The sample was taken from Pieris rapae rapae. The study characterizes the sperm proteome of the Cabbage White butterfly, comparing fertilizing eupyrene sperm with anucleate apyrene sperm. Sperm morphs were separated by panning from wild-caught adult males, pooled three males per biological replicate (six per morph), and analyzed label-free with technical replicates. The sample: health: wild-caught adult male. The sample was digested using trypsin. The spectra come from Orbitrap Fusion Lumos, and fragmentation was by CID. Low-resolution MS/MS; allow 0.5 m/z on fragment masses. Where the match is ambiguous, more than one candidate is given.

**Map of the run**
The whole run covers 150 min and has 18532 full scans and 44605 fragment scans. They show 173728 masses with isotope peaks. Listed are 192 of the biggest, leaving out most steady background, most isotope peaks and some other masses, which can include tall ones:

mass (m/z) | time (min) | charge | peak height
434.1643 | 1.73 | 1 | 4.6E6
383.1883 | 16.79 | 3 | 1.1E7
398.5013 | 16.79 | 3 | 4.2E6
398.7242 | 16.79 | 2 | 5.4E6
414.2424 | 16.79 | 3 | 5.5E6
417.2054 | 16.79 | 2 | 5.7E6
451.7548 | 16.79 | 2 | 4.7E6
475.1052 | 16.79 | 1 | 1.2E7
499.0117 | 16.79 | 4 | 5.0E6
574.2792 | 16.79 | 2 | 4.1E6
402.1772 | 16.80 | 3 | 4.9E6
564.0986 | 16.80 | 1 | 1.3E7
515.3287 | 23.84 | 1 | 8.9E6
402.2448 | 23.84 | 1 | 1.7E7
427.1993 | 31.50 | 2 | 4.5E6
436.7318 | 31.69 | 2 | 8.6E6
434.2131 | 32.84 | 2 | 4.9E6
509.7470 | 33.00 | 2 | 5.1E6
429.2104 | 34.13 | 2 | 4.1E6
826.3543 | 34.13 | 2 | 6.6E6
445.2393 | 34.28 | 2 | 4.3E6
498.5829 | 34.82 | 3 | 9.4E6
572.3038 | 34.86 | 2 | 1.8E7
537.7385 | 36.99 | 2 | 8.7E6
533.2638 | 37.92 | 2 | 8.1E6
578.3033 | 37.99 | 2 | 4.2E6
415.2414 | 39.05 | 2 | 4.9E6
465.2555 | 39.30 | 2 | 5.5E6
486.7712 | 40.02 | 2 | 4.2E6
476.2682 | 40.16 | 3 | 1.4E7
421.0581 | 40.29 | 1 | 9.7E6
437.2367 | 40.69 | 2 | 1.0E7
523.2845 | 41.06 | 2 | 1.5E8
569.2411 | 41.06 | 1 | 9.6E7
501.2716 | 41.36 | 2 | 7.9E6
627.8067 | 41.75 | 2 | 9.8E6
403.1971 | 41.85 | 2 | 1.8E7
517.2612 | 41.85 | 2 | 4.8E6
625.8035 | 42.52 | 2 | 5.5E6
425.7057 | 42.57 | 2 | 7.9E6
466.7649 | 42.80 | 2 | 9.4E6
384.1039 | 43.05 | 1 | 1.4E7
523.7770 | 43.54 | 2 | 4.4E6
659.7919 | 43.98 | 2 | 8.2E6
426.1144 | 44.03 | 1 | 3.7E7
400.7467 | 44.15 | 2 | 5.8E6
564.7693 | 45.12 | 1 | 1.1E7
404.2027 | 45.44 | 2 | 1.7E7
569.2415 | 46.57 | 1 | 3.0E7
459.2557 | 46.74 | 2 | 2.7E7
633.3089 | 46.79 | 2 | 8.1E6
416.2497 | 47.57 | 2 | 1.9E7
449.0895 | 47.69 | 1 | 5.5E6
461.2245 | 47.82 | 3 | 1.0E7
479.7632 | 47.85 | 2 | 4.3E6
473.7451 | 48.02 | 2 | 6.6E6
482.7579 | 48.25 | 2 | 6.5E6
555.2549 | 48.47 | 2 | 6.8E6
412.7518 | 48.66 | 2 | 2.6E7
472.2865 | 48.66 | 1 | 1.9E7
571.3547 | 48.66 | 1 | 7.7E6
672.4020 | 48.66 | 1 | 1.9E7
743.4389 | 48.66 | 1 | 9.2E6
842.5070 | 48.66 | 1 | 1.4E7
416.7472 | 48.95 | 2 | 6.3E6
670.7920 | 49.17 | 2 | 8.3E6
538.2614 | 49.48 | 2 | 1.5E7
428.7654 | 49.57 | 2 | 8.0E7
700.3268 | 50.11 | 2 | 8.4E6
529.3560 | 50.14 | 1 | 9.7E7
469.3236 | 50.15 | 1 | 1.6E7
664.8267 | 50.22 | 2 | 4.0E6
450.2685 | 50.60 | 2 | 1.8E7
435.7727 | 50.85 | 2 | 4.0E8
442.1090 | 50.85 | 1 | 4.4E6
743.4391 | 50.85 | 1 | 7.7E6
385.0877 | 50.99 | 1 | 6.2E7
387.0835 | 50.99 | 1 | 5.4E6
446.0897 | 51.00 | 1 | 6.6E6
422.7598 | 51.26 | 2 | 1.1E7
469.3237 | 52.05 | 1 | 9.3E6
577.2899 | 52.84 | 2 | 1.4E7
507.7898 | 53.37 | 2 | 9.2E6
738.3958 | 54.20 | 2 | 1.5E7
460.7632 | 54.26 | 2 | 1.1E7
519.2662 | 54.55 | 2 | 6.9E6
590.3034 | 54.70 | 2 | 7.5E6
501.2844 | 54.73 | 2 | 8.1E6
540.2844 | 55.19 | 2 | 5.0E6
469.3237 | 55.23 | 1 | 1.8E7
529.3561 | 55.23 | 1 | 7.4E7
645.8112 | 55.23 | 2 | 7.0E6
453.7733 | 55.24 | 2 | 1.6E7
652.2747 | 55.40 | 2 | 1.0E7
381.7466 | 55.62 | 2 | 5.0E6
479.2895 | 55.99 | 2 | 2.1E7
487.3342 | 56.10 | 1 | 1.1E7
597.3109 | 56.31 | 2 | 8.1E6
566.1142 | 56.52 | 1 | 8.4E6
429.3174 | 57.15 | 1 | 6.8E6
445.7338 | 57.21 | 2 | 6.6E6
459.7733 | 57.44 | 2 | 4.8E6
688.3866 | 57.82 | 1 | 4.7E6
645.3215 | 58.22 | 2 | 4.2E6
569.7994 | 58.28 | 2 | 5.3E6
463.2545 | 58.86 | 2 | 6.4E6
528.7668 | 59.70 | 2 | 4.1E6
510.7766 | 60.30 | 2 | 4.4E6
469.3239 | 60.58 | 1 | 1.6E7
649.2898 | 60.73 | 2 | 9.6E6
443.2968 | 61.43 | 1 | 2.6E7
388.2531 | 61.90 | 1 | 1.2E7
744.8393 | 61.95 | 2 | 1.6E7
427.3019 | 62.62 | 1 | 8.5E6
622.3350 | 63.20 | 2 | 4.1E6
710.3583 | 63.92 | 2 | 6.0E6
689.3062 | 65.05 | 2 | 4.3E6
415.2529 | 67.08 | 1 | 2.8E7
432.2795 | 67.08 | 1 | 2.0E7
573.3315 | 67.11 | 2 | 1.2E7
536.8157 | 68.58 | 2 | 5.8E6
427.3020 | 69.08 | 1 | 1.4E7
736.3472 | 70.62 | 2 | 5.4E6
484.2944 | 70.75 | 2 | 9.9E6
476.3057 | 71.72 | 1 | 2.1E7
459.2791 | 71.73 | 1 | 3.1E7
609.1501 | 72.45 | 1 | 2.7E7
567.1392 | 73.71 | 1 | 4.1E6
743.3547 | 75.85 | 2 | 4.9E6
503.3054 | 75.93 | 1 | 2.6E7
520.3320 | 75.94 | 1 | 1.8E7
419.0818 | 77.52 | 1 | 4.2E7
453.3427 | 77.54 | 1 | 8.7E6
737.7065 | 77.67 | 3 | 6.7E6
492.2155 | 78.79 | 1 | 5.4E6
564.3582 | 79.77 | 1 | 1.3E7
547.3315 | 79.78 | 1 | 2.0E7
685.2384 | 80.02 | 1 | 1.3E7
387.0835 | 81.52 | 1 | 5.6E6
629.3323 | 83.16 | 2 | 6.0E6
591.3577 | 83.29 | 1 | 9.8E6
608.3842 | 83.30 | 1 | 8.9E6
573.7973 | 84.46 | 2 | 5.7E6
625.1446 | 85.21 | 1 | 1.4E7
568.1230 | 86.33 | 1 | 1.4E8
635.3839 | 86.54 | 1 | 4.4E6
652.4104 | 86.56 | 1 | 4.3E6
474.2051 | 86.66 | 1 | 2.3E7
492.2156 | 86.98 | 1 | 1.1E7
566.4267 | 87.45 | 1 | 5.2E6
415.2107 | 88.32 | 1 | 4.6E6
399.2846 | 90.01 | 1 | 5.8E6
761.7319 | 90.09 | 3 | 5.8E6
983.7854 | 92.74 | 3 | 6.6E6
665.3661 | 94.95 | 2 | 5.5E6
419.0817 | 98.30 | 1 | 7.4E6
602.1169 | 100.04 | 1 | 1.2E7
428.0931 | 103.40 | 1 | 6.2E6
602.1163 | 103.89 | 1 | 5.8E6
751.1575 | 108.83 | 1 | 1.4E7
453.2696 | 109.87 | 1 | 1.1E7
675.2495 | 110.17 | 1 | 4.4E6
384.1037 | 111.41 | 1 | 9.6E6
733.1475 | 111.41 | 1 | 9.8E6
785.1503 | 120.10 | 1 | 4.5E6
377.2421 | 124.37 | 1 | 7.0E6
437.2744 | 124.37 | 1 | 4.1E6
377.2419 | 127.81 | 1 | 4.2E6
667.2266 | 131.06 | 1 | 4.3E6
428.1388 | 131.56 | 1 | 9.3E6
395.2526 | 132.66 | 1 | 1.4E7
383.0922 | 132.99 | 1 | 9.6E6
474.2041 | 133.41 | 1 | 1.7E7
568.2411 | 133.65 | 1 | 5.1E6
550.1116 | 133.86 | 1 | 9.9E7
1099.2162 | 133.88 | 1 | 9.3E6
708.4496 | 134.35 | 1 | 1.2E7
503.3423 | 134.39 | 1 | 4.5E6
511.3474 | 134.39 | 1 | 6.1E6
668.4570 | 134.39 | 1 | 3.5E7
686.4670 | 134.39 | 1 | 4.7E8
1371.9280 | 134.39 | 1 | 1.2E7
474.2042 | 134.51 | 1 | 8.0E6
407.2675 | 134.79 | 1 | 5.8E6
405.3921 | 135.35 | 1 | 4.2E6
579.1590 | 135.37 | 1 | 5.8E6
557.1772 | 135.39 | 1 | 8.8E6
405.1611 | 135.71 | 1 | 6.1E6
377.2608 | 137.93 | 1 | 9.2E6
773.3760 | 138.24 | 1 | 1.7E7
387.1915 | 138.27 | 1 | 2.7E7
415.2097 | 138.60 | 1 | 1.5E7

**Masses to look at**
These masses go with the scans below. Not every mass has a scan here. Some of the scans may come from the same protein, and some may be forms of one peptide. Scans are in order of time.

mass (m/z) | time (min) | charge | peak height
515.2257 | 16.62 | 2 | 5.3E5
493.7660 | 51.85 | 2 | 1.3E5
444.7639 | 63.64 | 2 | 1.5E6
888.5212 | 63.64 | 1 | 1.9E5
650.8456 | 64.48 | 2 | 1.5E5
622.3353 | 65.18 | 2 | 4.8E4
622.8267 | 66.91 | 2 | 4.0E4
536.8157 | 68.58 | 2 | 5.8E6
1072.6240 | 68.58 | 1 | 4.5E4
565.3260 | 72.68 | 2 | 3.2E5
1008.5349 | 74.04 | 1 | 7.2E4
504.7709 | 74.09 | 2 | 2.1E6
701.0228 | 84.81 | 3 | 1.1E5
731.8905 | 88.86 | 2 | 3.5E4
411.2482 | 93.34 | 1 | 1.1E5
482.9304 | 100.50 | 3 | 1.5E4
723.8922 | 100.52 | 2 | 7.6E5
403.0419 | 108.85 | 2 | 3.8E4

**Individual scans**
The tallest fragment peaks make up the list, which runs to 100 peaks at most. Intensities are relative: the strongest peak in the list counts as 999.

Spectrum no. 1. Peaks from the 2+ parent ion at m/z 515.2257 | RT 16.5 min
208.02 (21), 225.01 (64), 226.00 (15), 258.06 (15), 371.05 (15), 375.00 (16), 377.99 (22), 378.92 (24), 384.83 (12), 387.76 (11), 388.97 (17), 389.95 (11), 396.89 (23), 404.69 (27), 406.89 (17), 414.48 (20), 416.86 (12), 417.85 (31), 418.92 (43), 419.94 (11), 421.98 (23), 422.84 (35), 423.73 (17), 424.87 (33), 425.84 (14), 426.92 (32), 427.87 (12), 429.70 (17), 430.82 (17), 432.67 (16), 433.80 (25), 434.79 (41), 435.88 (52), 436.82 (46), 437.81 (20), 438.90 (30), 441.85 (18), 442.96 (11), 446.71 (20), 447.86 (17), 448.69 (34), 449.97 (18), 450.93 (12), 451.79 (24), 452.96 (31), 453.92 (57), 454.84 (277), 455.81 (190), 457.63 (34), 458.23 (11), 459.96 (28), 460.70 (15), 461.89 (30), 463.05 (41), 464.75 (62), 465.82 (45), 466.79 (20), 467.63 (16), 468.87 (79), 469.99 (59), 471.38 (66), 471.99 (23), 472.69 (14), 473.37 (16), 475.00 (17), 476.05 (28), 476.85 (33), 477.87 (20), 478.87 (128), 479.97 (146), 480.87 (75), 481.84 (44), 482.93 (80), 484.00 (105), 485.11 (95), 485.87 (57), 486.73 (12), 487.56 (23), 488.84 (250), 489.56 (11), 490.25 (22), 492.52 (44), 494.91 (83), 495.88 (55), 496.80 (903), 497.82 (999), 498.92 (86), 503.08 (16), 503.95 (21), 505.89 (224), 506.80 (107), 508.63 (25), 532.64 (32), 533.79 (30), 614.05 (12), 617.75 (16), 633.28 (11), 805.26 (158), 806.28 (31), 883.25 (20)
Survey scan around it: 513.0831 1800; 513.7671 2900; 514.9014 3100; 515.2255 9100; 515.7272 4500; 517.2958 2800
Labelled peaks: {"b2": 225.01, "y7": 805.26, "y7 iso1": 806.28, "b8": 883.25}
Top hit: SHGDEEVEK
Match confidence: 0.60
Other candidates: anything else (confidence 0.40)
Protein: Uncharacterized protein (PIBRA_LOCUS1244, A0A9P0SSG9, Pieris brassicae), if the peptide is right

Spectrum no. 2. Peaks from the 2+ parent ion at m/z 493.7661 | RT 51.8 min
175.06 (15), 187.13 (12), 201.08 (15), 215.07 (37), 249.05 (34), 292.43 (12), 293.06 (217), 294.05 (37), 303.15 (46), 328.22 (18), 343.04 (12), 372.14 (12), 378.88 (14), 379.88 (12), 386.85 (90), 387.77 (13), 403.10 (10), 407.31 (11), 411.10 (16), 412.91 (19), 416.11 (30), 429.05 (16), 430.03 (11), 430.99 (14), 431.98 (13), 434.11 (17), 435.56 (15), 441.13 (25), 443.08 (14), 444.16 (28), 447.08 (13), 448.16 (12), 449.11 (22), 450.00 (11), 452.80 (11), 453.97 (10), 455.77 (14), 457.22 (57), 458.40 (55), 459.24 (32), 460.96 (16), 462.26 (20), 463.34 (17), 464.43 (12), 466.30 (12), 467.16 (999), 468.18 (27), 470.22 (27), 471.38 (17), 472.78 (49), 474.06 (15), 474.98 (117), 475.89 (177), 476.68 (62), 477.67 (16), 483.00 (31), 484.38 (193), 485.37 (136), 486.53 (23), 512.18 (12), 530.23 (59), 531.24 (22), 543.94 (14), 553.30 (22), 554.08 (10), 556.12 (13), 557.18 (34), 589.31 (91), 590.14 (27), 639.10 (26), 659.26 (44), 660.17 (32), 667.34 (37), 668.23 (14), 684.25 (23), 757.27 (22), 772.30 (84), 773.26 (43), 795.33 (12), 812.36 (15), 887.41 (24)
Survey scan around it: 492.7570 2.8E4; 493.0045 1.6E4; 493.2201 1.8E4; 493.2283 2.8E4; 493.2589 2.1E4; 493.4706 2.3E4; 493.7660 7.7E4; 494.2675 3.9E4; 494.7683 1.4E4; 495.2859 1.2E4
Labelled peaks: {"b2": 215.07, "y2": 303.15, "y6 2+": 386.85, "y3": 416.11, "y7 2+": 444.16, "b4": 457.22, "parent-H2O 2+": 484.38, "y4": 530.23, "y4 iso1": 531.24, "b5-H2O": 553.30, "y5": 659.26, "b6-NH3": 667.34, "b6-NH3 iso1": 668.23, "b6": 684.25, "y6": 772.30, "y6 iso1": 773.26, "y7": 887.41}
Top hit: VDLENLQR
Match confidence: 0.99
Protein: Uncharacterized protein (PIBRA_LOCUS6876, A0A9P0TK45, Pieris brassicae)

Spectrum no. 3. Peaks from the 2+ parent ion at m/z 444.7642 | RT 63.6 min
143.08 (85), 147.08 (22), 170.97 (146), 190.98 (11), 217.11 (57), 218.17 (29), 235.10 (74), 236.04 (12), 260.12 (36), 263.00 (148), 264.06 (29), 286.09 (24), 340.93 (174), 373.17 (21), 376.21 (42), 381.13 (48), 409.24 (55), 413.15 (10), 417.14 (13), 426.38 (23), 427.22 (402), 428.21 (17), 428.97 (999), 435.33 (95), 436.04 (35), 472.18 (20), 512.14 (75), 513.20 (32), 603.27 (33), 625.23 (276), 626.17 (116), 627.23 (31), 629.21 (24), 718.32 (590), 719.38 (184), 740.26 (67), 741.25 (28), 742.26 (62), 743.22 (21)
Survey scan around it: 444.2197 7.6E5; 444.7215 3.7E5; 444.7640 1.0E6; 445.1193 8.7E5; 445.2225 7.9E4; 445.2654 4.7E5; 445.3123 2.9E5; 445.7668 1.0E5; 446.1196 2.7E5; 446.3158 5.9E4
Labelled peaks: {"a2": 143.08, "y1": 147.08, "b2": 170.97, "y2": 260.12, "b3": 286.09, "y3": 373.17, "y7 2+": 409.24, "b4": 417.14, "y5": 603.27, "b6": 629.21, "y6": 718.32, "y6 iso1": 719.38, "b7": 742.26, "b7 iso1": 743.22}
Top hit: AVDMVLIK
Match confidence: 0.99
Protein: Uncharacterized protein (PIBRA_LOCUS1244, A0A9P0SSG9, Pieris brassicae)

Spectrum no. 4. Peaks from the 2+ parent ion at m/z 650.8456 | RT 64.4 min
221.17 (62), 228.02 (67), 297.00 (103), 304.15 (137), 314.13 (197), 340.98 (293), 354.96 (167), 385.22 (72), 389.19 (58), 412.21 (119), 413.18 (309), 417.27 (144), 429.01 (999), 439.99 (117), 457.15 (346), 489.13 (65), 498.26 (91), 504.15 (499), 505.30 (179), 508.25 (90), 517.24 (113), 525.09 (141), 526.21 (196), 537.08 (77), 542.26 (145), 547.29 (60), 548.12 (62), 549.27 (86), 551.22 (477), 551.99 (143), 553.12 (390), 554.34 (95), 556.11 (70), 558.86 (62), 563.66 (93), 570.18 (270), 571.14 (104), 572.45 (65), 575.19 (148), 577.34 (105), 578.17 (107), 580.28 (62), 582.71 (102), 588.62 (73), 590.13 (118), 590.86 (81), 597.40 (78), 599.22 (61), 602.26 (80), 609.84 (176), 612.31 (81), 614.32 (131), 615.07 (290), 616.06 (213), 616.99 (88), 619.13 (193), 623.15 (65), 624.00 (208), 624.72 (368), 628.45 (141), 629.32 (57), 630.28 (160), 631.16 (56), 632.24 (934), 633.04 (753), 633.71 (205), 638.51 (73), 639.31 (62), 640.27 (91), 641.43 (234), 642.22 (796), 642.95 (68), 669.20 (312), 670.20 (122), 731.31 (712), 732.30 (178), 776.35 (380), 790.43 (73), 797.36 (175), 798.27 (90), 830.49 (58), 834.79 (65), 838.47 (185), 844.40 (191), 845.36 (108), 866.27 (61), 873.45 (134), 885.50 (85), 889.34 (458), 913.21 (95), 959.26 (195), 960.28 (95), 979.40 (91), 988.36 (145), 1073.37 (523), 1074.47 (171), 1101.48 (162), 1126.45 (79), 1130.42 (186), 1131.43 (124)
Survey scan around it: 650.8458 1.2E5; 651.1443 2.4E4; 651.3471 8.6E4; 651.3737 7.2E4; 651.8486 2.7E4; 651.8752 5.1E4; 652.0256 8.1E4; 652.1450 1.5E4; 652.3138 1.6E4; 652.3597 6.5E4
Labelled peaks: {"b2": 228.02, "y2": 304.15, "a3": 314.13, "y3": 417.27, "b4-NH3": 439.99, "b4": 457.15, "y4": 504.15, "y4 iso1": 505.30, "y9 2+": 537.08, "b5-NH3": 553.12, "b5": 570.18, "b5 iso1": 571.14, "y5": 632.24, "parent-H2O 2+": 642.22, "b6": 669.20, "b6 iso1": 670.20, "y6": 731.31, "y6 iso1": 732.30, "b7": 797.36, "b7 iso1": 798.27, "y7": 844.40, "y7 iso1": 845.36, "b8-H2O": 866.27, "b9-H2O": 979.40, "y9": 1073.37, "y9 iso1": 1074.47, "b10": 1126.45, "y10": 1130.42, "y10 iso1": 1131.43}
Top hit: [Carbamidomethyl]-LGNDLVQSIER
Match confidence: 0.75
Other candidates: anything else (confidence 0.25)
Protein: Uncharacterized protein (PIBRA_LOCUS1244, A0A9P0SSG9, Pieris brassicae), if the peptide is right

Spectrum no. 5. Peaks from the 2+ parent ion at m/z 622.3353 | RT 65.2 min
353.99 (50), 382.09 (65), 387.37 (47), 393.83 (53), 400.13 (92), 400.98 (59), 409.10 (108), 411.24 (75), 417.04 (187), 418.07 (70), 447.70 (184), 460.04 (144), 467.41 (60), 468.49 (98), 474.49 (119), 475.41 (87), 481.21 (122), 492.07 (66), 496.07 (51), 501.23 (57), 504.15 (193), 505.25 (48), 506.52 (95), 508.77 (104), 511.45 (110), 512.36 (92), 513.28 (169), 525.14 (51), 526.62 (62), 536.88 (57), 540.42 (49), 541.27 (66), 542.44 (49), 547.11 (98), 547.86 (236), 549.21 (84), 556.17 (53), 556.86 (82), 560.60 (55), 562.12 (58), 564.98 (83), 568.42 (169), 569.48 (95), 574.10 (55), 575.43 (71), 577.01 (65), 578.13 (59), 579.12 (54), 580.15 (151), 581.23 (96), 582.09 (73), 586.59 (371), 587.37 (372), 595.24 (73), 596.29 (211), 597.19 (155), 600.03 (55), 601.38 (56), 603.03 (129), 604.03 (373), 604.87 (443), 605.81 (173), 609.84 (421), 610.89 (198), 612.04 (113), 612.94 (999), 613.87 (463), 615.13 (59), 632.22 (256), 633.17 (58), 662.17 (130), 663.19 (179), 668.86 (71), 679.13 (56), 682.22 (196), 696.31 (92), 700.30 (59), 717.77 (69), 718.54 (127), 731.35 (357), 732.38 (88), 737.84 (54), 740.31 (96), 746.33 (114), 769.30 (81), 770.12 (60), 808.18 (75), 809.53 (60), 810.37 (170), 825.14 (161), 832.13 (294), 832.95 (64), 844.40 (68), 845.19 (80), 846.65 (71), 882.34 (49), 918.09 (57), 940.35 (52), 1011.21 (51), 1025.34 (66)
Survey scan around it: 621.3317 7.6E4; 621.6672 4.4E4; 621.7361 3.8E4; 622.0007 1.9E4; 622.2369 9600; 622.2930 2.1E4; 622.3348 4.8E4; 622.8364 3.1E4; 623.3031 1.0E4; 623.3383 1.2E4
Labelled peaks: {"b4-H2O": 382.09, "b4": 400.13, "y3": 417.04, "y3 iso1": 418.07, "b5-NH3": 496.07, "y4": 504.15, "y4 iso1": 505.25, "b5": 513.28, "b6-NH3": 595.24, "parent-H2O 2+": 612.94, "y5": 632.22, "y5 iso1": 633.17, "y6": 731.35, "y6 iso1": 732.38, "b7": 740.31, "y7": 844.40, "b9": 940.35}
Top hit: LGNDLVQSIER
Match confidence: 0.99
Protein: Uncharacterized protein (PIBRA_LOCUS1244, A0A9P0SSG9, Pieris brassicae)

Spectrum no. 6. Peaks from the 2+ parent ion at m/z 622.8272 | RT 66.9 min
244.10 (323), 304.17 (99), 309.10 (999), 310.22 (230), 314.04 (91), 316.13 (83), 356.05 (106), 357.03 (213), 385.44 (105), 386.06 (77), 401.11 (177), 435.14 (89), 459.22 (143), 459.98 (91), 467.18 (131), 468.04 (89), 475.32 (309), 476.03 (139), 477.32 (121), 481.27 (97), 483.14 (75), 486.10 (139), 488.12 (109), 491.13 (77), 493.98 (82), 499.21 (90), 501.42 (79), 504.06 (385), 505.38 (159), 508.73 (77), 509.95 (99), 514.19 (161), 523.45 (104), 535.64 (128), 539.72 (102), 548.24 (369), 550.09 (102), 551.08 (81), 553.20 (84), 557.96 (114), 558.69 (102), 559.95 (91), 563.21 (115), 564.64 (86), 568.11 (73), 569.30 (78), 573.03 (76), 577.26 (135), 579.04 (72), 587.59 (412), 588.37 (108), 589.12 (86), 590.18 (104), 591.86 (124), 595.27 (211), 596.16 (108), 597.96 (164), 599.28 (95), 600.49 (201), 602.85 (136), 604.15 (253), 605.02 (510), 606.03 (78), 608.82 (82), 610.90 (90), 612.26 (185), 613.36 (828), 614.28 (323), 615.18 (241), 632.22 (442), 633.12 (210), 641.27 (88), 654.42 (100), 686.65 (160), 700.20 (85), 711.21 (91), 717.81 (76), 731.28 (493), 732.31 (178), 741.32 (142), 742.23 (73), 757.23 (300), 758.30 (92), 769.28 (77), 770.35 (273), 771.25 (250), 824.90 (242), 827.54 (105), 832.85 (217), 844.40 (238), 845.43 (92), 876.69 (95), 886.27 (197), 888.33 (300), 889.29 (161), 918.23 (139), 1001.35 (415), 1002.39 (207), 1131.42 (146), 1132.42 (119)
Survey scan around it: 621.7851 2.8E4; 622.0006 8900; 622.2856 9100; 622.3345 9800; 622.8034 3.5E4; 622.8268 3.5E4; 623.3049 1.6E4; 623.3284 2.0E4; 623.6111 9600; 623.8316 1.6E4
Compared with scan 5, this peptide measures about 0.98 Da heavier. The peaks in common include that scan's y4, y5, y6 and y7.
Labelled peaks: {"y2": 304.17, "b4": 401.11, "y4": 504.06, "b5": 514.19, "y5": 632.22, "y5 iso1": 633.12, "y6": 731.28, "y6 iso1": 732.31, "b7": 741.32, "b7 iso1": 742.23, "y7": 844.40, "y7 iso1": 845.43, "y10": 1131.42, "y10 iso1": 1132.42}
Top hit: LGN[Deamidated]DLVQSIER
Match confidence: 0.95
Protein: Uncharacterized protein (PIBRA_LOCUS1244, A0A9P0SSG9, Pieris brassicae)

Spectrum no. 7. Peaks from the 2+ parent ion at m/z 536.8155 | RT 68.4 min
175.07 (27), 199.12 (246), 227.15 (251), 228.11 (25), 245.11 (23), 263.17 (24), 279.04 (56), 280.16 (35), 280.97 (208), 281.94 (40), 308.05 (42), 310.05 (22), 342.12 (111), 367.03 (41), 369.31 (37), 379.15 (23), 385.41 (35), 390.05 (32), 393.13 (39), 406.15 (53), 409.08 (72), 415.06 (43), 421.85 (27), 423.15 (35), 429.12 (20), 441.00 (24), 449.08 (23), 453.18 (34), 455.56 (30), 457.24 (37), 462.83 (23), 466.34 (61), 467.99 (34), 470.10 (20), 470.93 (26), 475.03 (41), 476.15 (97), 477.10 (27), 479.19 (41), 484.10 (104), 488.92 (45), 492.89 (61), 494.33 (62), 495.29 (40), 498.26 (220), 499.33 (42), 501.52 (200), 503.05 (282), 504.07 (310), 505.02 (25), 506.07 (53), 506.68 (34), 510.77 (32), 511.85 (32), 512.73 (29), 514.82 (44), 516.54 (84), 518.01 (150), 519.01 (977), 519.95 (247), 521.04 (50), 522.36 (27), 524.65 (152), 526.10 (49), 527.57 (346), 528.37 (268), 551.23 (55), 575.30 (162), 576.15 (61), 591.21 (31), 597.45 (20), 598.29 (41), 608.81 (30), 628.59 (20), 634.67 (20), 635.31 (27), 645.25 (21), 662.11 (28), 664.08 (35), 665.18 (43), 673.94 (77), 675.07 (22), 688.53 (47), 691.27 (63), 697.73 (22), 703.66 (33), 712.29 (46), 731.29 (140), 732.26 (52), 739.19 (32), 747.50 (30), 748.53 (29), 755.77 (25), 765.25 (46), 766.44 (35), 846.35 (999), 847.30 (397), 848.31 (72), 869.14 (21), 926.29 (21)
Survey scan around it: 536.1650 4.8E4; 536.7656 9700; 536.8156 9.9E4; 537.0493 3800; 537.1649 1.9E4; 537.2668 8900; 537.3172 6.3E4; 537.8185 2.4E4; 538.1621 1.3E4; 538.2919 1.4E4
Labelled peaks: {"a2": 199.12, "b2": 227.15, "b3": 342.12, "y4": 476.15, "y4 iso1": 477.10, "b5": 498.26, "b5 iso1": 499.33, "parent-H2O 2+": 527.57, "y5": 575.30, "y5 iso1": 576.15, "b7": 712.29, "y7": 731.29, "y7 iso1": 732.26, "y8": 846.35, "y8 iso1": 847.30}
Top hit: LIDGVVDLTK
Match confidence: 0.99
Protein: Uncharacterized protein (PIBRA_LOCUS1244, A0A9P0SSG9, Pieris brassicae)

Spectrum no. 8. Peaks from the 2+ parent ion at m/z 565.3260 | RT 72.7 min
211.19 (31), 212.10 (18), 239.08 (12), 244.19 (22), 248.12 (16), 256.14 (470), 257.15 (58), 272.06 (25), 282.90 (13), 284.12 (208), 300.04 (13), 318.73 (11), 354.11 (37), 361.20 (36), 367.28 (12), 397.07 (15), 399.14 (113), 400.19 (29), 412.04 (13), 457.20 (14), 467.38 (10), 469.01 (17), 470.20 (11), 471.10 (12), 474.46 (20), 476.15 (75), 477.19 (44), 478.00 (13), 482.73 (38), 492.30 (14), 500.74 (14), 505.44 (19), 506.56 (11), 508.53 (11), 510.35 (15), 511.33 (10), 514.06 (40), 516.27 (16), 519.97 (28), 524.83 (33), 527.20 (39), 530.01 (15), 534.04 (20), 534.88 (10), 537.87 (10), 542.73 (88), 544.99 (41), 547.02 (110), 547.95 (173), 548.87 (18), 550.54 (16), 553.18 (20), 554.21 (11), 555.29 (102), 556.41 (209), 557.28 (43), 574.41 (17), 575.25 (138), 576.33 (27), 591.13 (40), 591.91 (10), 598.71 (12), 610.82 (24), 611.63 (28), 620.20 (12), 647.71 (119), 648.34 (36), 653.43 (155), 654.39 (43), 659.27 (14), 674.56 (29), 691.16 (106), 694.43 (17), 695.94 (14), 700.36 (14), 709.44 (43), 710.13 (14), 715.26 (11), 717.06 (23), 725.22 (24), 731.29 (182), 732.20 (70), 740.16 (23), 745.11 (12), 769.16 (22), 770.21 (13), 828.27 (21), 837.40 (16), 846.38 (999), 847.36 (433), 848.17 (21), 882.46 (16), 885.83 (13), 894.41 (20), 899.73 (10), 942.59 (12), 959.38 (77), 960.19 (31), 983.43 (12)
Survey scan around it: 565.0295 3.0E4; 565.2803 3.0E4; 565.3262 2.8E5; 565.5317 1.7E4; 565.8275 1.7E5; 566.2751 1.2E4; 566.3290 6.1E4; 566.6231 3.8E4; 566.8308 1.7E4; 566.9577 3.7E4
Against scan 7, this peptide measures about 57.02 Da heavier. Recurring here: that scan's y4, y5, y7 and y8. Moved by the same mass: that scan's b2 to 284.12, b3 to 399.14, b5 to 555.29.
Labelled peaks: {"a2": 256.14, "b2": 284.12, "y3": 361.20, "b3": 399.14, "b3 iso1": 400.19, "y4": 476.15, "a5": 527.20, "b5": 555.29, "parent-H2O 2+": 556.41, "y5": 575.25, "y5 iso1": 576.33, "y7": 731.29, "y7 iso1": 732.20, "y8": 846.38, "y8 iso1": 847.36, "y9": 959.38, "y9 iso1": 960.19}
Top hit: [Carbamidomethyl]-LIDGVVDLTK
Match confidence: 0.70
Other candidates: anything else (confidence 0.30)
Protein: Uncharacterized protein (PIBRA_LOCUS1244, A0A9P0SSG9, Pieris brassicae), if the peptide is right

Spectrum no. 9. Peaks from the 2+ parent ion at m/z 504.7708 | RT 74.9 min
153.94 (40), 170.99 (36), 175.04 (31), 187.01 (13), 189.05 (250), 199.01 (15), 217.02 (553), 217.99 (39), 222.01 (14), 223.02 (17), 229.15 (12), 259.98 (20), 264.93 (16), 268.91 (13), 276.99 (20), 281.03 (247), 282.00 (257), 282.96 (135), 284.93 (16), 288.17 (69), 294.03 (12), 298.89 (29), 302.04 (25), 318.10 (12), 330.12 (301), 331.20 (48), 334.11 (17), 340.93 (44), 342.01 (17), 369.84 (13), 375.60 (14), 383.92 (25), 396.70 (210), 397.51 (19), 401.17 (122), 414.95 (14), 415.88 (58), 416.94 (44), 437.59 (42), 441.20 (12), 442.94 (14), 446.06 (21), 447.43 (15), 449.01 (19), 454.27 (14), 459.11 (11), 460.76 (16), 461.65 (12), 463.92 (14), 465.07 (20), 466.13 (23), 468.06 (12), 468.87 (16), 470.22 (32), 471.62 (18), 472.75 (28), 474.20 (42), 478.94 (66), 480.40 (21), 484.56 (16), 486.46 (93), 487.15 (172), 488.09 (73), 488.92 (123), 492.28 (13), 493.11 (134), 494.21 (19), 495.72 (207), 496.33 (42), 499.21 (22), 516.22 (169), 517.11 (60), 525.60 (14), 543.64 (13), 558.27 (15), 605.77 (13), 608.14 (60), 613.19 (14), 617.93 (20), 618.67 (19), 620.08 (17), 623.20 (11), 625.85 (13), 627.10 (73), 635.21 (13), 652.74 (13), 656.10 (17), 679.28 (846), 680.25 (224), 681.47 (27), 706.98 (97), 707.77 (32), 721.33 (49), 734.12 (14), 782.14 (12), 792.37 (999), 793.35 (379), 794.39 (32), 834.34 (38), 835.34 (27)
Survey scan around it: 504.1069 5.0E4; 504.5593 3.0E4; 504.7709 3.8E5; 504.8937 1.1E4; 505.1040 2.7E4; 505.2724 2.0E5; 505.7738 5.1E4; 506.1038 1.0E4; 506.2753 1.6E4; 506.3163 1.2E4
Labelled peaks: {"y1": 175.04, "a2": 189.05, "b2": 217.02, "y2": 288.17, "a3": 302.04, "b3": 330.12, "y6 2+": 396.70, "y3": 401.17, "b4": 493.11, "b4 iso1": 494.21, "parent-H2O 2+": 495.72, "y4-NH3": 499.21, "y4": 516.22, "y4 iso1": 517.11, "b5": 608.14, "y5": 679.28, "y5 iso1": 680.25, "b6": 721.33, "y6": 792.37, "y6 iso1": 793.35, "b7": 834.34}
Top hit: SEIYDLLR
Match confidence: 0.99
Protein: Uncharacterized protein (PIBRA_LOCUS1244, A0A9P0SSG9, Pieris brassicae)

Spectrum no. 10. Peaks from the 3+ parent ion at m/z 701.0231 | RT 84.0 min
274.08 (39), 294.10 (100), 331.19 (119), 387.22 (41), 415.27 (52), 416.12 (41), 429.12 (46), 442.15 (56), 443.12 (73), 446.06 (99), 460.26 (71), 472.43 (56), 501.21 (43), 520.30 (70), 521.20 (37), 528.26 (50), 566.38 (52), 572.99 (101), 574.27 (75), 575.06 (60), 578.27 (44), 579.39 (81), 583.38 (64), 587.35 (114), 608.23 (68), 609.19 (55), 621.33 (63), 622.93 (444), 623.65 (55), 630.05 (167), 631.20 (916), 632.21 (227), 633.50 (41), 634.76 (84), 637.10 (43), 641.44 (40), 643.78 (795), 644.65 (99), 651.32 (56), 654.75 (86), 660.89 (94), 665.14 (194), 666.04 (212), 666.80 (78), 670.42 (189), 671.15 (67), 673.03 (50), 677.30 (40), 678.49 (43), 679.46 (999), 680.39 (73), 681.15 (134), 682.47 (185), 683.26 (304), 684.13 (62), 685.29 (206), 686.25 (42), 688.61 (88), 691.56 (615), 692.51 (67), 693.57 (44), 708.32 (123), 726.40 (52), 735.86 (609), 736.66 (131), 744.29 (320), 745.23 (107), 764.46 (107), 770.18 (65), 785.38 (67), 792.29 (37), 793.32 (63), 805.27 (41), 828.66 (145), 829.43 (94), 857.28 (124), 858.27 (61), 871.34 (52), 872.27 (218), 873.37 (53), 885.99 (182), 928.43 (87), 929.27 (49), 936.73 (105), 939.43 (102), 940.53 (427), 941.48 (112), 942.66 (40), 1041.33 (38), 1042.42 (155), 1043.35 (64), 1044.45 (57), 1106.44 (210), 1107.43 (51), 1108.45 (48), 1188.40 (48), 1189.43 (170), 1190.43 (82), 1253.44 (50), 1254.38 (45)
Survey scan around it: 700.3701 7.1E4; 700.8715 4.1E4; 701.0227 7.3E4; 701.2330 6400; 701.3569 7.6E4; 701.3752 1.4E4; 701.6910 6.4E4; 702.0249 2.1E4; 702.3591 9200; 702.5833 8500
Labelled peaks: {"a3": 294.10, "y3": 331.19, "y4": 446.06, "y5": 574.27, "b10 2+": 587.35, "b11 2+": 622.93, "y6": 631.20, "y6 iso1": 632.21, "y12 2+": 654.75, "b12-H2O 2+": 670.42, "b12 2+": 679.46, "b13 2+": 735.86, "y7": 744.29, "y7 iso1": 745.23, "b14 2+": 764.46, "b7": 793.32, "b15 2+": 828.66, "y8": 857.28, "y8 iso1": 858.27, "b16 2+": 885.99, "y9": 928.43, "y9 iso1": 929.27}
Top hit: ALHQMVIC[Carbamidomethyl]GYALIGQDPSK
Match confidence: 0.99
Protein: Uncharacterized protein (PIBRA_LOCUS1244, A0A9P0SSG9, Pieris brassicae)

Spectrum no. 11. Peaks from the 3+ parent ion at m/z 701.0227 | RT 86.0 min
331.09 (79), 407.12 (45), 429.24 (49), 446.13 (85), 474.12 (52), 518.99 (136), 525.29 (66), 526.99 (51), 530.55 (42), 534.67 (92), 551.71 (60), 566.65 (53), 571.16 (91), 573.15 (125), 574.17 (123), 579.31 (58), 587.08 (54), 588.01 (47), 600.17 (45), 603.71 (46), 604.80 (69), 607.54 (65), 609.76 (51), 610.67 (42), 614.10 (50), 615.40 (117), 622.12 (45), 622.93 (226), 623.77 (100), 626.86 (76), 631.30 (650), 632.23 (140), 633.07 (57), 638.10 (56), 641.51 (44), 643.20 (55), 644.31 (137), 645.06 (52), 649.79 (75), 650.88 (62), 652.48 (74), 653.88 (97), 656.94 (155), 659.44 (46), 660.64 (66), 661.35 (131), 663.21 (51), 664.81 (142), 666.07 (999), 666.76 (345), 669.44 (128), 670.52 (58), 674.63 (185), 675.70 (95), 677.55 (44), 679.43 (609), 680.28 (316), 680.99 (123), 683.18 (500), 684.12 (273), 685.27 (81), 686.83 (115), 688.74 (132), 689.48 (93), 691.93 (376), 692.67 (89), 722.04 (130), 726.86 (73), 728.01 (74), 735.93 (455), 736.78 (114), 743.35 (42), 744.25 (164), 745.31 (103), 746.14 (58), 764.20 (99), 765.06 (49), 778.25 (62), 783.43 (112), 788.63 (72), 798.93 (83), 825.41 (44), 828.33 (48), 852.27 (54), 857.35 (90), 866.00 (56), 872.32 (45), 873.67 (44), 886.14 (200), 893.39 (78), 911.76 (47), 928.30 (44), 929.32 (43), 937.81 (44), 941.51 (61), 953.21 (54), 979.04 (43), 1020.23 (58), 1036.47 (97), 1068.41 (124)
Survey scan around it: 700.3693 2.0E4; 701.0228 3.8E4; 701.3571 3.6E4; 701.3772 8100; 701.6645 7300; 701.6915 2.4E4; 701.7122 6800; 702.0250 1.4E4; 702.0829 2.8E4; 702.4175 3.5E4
Same precursor as scan 10, but 2 min later. Recurring here: that scan's b13 2+, b14 2+, b16 2+, y3, y4, y6, y7 and y8.
Labelled peaks: {"y3": 331.09, "y4": 446.13, "b11 2+": 622.93, "y6": 631.30, "y6 iso1": 632.23, "b12 2+": 679.43, "b13 2+": 735.93, "y7": 744.25, "y7 iso1": 745.31, "b14 2+": 764.20, "y8": 857.35, "b16 2+": 886.14}
Top hit: ALHQMVIC[Carbamidomethyl]GYALIGQDPSK
Match confidence: 0.99
Protein: Uncharacterized protein (PIBRA_LOCUS1244, A0A9P0SSG9, Pieris brassicae)

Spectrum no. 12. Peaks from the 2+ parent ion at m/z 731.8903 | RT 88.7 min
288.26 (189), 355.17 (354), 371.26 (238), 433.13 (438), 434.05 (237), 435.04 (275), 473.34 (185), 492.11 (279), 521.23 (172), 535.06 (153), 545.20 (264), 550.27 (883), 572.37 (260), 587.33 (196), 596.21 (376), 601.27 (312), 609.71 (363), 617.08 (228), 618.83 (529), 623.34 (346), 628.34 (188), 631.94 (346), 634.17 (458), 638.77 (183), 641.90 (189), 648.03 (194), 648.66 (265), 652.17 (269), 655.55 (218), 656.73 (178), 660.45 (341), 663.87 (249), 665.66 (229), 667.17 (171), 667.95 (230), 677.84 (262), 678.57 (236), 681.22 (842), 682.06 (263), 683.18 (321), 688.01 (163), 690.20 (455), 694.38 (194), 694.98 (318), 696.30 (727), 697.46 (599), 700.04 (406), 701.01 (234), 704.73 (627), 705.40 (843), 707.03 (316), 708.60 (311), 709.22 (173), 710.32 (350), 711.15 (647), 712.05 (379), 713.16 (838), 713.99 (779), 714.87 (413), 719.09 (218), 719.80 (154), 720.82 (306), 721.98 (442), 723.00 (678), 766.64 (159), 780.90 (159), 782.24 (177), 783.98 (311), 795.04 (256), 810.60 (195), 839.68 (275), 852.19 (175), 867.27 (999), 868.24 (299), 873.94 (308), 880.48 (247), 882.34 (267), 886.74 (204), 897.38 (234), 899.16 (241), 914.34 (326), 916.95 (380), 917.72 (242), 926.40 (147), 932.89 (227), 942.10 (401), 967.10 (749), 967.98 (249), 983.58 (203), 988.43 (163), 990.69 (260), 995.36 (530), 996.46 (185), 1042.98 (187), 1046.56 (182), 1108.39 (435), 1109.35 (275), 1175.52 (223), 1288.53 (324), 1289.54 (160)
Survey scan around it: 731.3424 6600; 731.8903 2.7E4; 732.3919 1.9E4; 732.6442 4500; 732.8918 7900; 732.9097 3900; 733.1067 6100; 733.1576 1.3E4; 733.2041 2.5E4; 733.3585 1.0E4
Labelled peaks: {"b3": 355.17, "y3": 435.04, "y4": 550.27, "b5": 596.21, "y10 2+": 618.83, "y5": 681.22, "y5 iso1": 682.06, "parent-H2O 2+": 723.00, "y7": 867.27, "y7 iso1": 868.24, "y8": 995.36, "y8 iso1": 996.46, "y9": 1108.39, "y9 iso1": 1109.35, "b10": 1175.52, "b11": 1288.53, "b11 iso1": 1289.54}
Top hit: LLQLQSVMDM[Oxidation]IR
Match confidence: 0.90
Other candidates: LLQLQSVM[Oxidation]DMIR (confidence 0.05)
Too few site-determining ions to place the modification firmly.
Protein: Uncharacterized protein (PIBRA_LOCUS1244, A0A9P0SSG9, Pieris brassicae)

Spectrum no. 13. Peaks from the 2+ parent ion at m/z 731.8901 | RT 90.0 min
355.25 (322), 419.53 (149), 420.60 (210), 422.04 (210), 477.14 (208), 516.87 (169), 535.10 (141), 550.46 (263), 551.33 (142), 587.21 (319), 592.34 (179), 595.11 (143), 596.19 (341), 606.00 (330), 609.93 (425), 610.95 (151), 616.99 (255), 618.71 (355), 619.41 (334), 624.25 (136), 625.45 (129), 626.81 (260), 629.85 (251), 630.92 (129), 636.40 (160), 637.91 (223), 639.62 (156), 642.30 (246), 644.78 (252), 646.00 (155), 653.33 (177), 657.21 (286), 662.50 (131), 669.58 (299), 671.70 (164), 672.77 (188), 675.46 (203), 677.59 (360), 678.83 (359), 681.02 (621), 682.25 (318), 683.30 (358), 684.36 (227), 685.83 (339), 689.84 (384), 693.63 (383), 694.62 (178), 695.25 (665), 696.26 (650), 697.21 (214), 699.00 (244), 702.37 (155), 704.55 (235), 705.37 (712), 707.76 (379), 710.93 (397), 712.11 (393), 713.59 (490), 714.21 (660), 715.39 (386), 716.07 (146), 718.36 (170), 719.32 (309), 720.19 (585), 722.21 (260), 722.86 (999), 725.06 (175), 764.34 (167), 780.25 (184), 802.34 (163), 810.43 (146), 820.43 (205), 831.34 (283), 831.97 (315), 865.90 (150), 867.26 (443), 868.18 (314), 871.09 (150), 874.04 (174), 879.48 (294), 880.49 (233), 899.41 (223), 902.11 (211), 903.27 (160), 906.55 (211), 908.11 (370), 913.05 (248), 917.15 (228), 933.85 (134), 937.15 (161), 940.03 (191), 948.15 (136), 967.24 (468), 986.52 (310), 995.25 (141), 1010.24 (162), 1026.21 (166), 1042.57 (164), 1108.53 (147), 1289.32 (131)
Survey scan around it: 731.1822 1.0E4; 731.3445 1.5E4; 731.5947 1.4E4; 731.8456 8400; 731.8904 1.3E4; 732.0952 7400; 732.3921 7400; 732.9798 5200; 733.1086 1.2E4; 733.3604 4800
Same precursor as scan 12. Shared peaks include that scan's b3, b5, y5, y7, y8, y9 and y10 2+.
Labelled peaks: {"b3": 355.25, "b5": 596.19, "y10 2+": 618.71, "y11 2+": 675.46, "y5": 681.02, "b6": 683.30, "parent-H2O 2+": 722.86, "b7-H2O": 764.34, "y6": 780.25, "y7": 867.26, "y7 iso1": 868.18, "y8": 995.25, "y9": 1108.53}
Top hit: LLQLQSVMDM[Oxidation]IR
Match confidence: 0.70
Other candidates: LLQLQSVM[Oxidation]DMIR (confidence 0.20)
Too few site-determining ions to place the modification firmly.
Protein: Uncharacterized protein (PIBRA_LOCUS1244, A0A9P0SSG9, Pieris brassicae)

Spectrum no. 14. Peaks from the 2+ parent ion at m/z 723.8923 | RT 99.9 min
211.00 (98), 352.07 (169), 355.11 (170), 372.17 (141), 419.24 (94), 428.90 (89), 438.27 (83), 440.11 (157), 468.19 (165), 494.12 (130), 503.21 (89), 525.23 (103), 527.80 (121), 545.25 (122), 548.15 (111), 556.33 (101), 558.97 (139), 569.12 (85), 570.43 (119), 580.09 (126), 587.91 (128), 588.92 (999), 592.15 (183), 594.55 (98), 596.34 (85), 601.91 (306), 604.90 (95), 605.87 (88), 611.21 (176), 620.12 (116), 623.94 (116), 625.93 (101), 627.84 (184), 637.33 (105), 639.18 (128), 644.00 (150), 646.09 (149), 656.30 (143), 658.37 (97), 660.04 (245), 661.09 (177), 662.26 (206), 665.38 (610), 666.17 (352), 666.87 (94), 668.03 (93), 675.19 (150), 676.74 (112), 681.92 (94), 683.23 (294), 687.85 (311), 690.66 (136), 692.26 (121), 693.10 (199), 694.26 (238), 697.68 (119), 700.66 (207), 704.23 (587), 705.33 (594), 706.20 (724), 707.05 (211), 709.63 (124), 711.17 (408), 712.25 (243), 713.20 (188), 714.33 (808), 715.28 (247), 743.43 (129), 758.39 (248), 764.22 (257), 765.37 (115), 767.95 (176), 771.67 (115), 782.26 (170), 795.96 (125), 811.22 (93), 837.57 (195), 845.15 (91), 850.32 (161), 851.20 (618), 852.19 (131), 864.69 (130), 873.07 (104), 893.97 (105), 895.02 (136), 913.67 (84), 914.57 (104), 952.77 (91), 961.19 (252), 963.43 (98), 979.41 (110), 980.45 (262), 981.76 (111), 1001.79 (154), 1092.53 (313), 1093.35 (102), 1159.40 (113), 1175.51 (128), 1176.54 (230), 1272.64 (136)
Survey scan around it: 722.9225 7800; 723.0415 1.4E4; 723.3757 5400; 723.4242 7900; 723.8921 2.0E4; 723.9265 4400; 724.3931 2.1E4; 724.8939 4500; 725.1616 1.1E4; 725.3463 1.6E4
Relative to scan 12, this peptide measures about 16.00 Da lighter. The peaks in common include scan 12's b3 and b5. Moved by the same mass: scan 12's b10 to 1159.40, b11 to 1272.64, y3 to 419.24, y7 to 851.20, y8 to 979.41.
Labelled peaks: {"b3": 355.11, "y3": 419.24, "a4": 440.11, "b4": 468.19, "b5": 596.34, "y10-H2O 2+": 601.91, "y5 or b6-H2O": 665.38, "b6": 683.23, "y6": 764.22, "y6 iso1": 765.37, "b7": 782.26, "y7": 851.20, "y7 iso1": 852.19, "y8": 979.41, "y9": 1092.53, "y9 iso1": 1093.35, "b10": 1159.40, "b11": 1272.64}
Top hit: LLQLQSVMDMIR
Match confidence: 0.99
Protein: Uncharacterized protein (PIBRA_LOCUS1244, A0A9P0SSG9, Pieris brassicae)

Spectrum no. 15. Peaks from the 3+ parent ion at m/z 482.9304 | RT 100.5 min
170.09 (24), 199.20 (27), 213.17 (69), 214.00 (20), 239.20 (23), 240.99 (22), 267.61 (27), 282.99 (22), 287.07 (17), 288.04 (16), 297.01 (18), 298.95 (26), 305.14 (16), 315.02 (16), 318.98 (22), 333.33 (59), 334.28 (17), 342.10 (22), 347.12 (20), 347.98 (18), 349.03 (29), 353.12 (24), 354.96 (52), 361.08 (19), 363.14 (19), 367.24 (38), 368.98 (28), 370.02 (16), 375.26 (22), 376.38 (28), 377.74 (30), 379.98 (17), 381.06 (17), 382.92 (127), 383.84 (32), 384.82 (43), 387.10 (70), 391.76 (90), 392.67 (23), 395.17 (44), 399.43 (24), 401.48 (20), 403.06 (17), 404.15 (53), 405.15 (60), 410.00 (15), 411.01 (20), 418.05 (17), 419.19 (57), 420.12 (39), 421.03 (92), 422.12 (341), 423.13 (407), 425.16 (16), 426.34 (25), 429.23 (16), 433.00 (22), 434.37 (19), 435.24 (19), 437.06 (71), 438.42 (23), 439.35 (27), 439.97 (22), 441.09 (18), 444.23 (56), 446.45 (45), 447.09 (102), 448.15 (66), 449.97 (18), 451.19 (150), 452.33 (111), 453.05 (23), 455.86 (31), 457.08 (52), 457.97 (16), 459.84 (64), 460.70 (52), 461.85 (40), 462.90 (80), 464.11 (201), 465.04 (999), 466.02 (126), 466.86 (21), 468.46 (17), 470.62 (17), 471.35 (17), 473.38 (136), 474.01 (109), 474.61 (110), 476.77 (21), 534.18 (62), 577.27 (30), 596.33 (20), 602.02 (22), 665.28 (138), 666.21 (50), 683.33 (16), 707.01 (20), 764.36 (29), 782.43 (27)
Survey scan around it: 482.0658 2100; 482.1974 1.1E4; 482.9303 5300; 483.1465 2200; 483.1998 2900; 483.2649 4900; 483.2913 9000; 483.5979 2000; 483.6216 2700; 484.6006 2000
The same neutral mass as scan 14, at another charge. The peaks in common include scan 14's b5, b7 and y3.
Labelled peaks: {"y6 2+ or b7-H2O 2+": 382.92, "b7 2+": 391.76, "y3": 419.19, "b4-NH3": 451.19, "y4": 534.18, "b5": 596.33, "y5": 665.28, "y5 iso1": 666.21, "b7": 782.43}
Top hit: LLQLQSVMDMIR
Match confidence: 0.90
Protein: Uncharacterized protein (PIBRA_LOCUS1244, A0A9P0SSG9, Pieris brassicae)

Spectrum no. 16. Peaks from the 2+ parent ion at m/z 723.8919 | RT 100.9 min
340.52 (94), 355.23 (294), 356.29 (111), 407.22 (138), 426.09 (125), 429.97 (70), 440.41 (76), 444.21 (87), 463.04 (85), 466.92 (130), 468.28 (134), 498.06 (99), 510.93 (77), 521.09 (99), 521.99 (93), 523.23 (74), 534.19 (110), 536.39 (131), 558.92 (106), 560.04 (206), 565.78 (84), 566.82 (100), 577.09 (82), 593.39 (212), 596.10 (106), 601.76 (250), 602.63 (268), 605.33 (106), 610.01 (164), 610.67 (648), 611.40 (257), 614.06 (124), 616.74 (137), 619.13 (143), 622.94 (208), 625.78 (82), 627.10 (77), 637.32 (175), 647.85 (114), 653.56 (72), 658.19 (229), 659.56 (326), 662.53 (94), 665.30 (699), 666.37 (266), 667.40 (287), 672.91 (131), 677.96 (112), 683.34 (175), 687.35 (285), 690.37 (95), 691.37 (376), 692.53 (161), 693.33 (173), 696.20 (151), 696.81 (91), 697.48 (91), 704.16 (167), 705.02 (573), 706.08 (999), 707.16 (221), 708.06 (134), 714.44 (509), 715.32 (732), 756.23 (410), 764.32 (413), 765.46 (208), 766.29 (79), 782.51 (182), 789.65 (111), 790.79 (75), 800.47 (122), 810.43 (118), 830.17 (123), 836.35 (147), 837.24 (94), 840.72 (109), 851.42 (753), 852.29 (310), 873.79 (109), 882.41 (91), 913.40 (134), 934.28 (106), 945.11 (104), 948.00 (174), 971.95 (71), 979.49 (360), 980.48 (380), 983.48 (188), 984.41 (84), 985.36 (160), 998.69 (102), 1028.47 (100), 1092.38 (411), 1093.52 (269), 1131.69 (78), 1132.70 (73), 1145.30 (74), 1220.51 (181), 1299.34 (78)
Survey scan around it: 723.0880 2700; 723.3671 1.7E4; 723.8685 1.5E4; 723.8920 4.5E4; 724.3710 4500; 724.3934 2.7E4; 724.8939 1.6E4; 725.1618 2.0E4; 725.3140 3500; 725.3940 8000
Same neutral mass as scan 15, in a different charge state and at about the same time. Recurring here: scan 15's b7, y4 and y5.
Labelled peaks: {"b3": 355.23, "a4": 440.41, "b4": 468.28, "y4": 534.19, "y10 2+": 610.67, "y5": 665.30, "y11 2+": 667.40, "b6": 683.34, "parent-H2O 2+": 715.32, "y6": 764.32, "b7": 782.51, "y7": 851.42, "y7 iso1": 852.29, "y8": 979.49, "b9": 1028.47, "y9": 1092.38, "y9 iso1": 1093.52, "a10": 1131.69, "y10": 1220.51}
Top hit: LLQLQSVMDMIR
Match confidence: 0.99
Protein: Uncharacterized protein (PIBRA_LOCUS1244, A0A9P0SSG9, Pieris brassicae)

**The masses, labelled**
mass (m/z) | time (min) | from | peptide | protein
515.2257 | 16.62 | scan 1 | SHGDEEVEK (uncertain) | Uncharacterized protein (A0A9P0SSG9), if the peptide is right
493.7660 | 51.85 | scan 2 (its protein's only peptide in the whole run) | VDLENLQR | Uncharacterized protein (A0A9P0TK45) (rests on one peptide)
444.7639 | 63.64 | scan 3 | AVDMVLIK | Uncharacterized protein (A0A9P0SSG9)
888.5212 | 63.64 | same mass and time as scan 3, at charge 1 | AVDMVLIK | Uncharacterized protein (A0A9P0SSG9)
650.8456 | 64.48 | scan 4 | [Carbamidomethyl]-LGNDLVQSIER (uncertain) | Uncharacterized protein (A0A9P0SSG9), if the peptide is right
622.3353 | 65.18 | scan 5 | LGNDLVQSIER | Uncharacterized protein (A0A9P0SSG9)
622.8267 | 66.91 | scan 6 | LGN[Deamidated]DLVQSIER | Uncharacterized protein (A0A9P0SSG9)
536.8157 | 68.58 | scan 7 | LIDGVVDLTK | Uncharacterized protein (A0A9P0SSG9)
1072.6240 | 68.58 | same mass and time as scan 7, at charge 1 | LIDGVVDLTK | Uncharacterized protein (A0A9P0SSG9)
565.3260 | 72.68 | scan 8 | [Carbamidomethyl]-LIDGVVDLTK (uncertain) | Uncharacterized protein (A0A9P0SSG9), if the peptide is right
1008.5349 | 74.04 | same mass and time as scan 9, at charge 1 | SEIYDLLR | Uncharacterized protein (A0A9P0SSG9)
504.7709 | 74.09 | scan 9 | SEIYDLLR | Uncharacterized protein (A0A9P0SSG9)
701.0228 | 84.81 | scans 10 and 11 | ALHQMVIC[Carbamidomethyl]GYALIGQDPSK | Uncharacterized protein (A0A9P0SSG9)
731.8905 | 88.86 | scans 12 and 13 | LLQLQSVMDM[Oxidation]IR (site uncertain) | Uncharacterized protein (A0A9P0SSG9)
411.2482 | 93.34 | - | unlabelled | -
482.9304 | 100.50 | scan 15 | LLQLQSVMDMIR | Uncharacterized protein (A0A9P0SSG9)
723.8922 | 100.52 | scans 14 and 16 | LLQLQSVMDMIR | Uncharacterized protein (A0A9P0SSG9)
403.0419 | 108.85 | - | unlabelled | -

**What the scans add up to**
- Scans 3, 5, 6, 7, 9, 10, 11, 12, 13, 14, 15 and 16: 6 peptides of Uncharacterized protein (PIBRA_LOCUS1244, A0A9P0SSG9, Pieris brassicae). These scans cover residues 343-353, 362-369, 385-396, 421-439, 463-470 and 504-513 of its 626 residues. Scans 1, 4 and 8 may belong here too.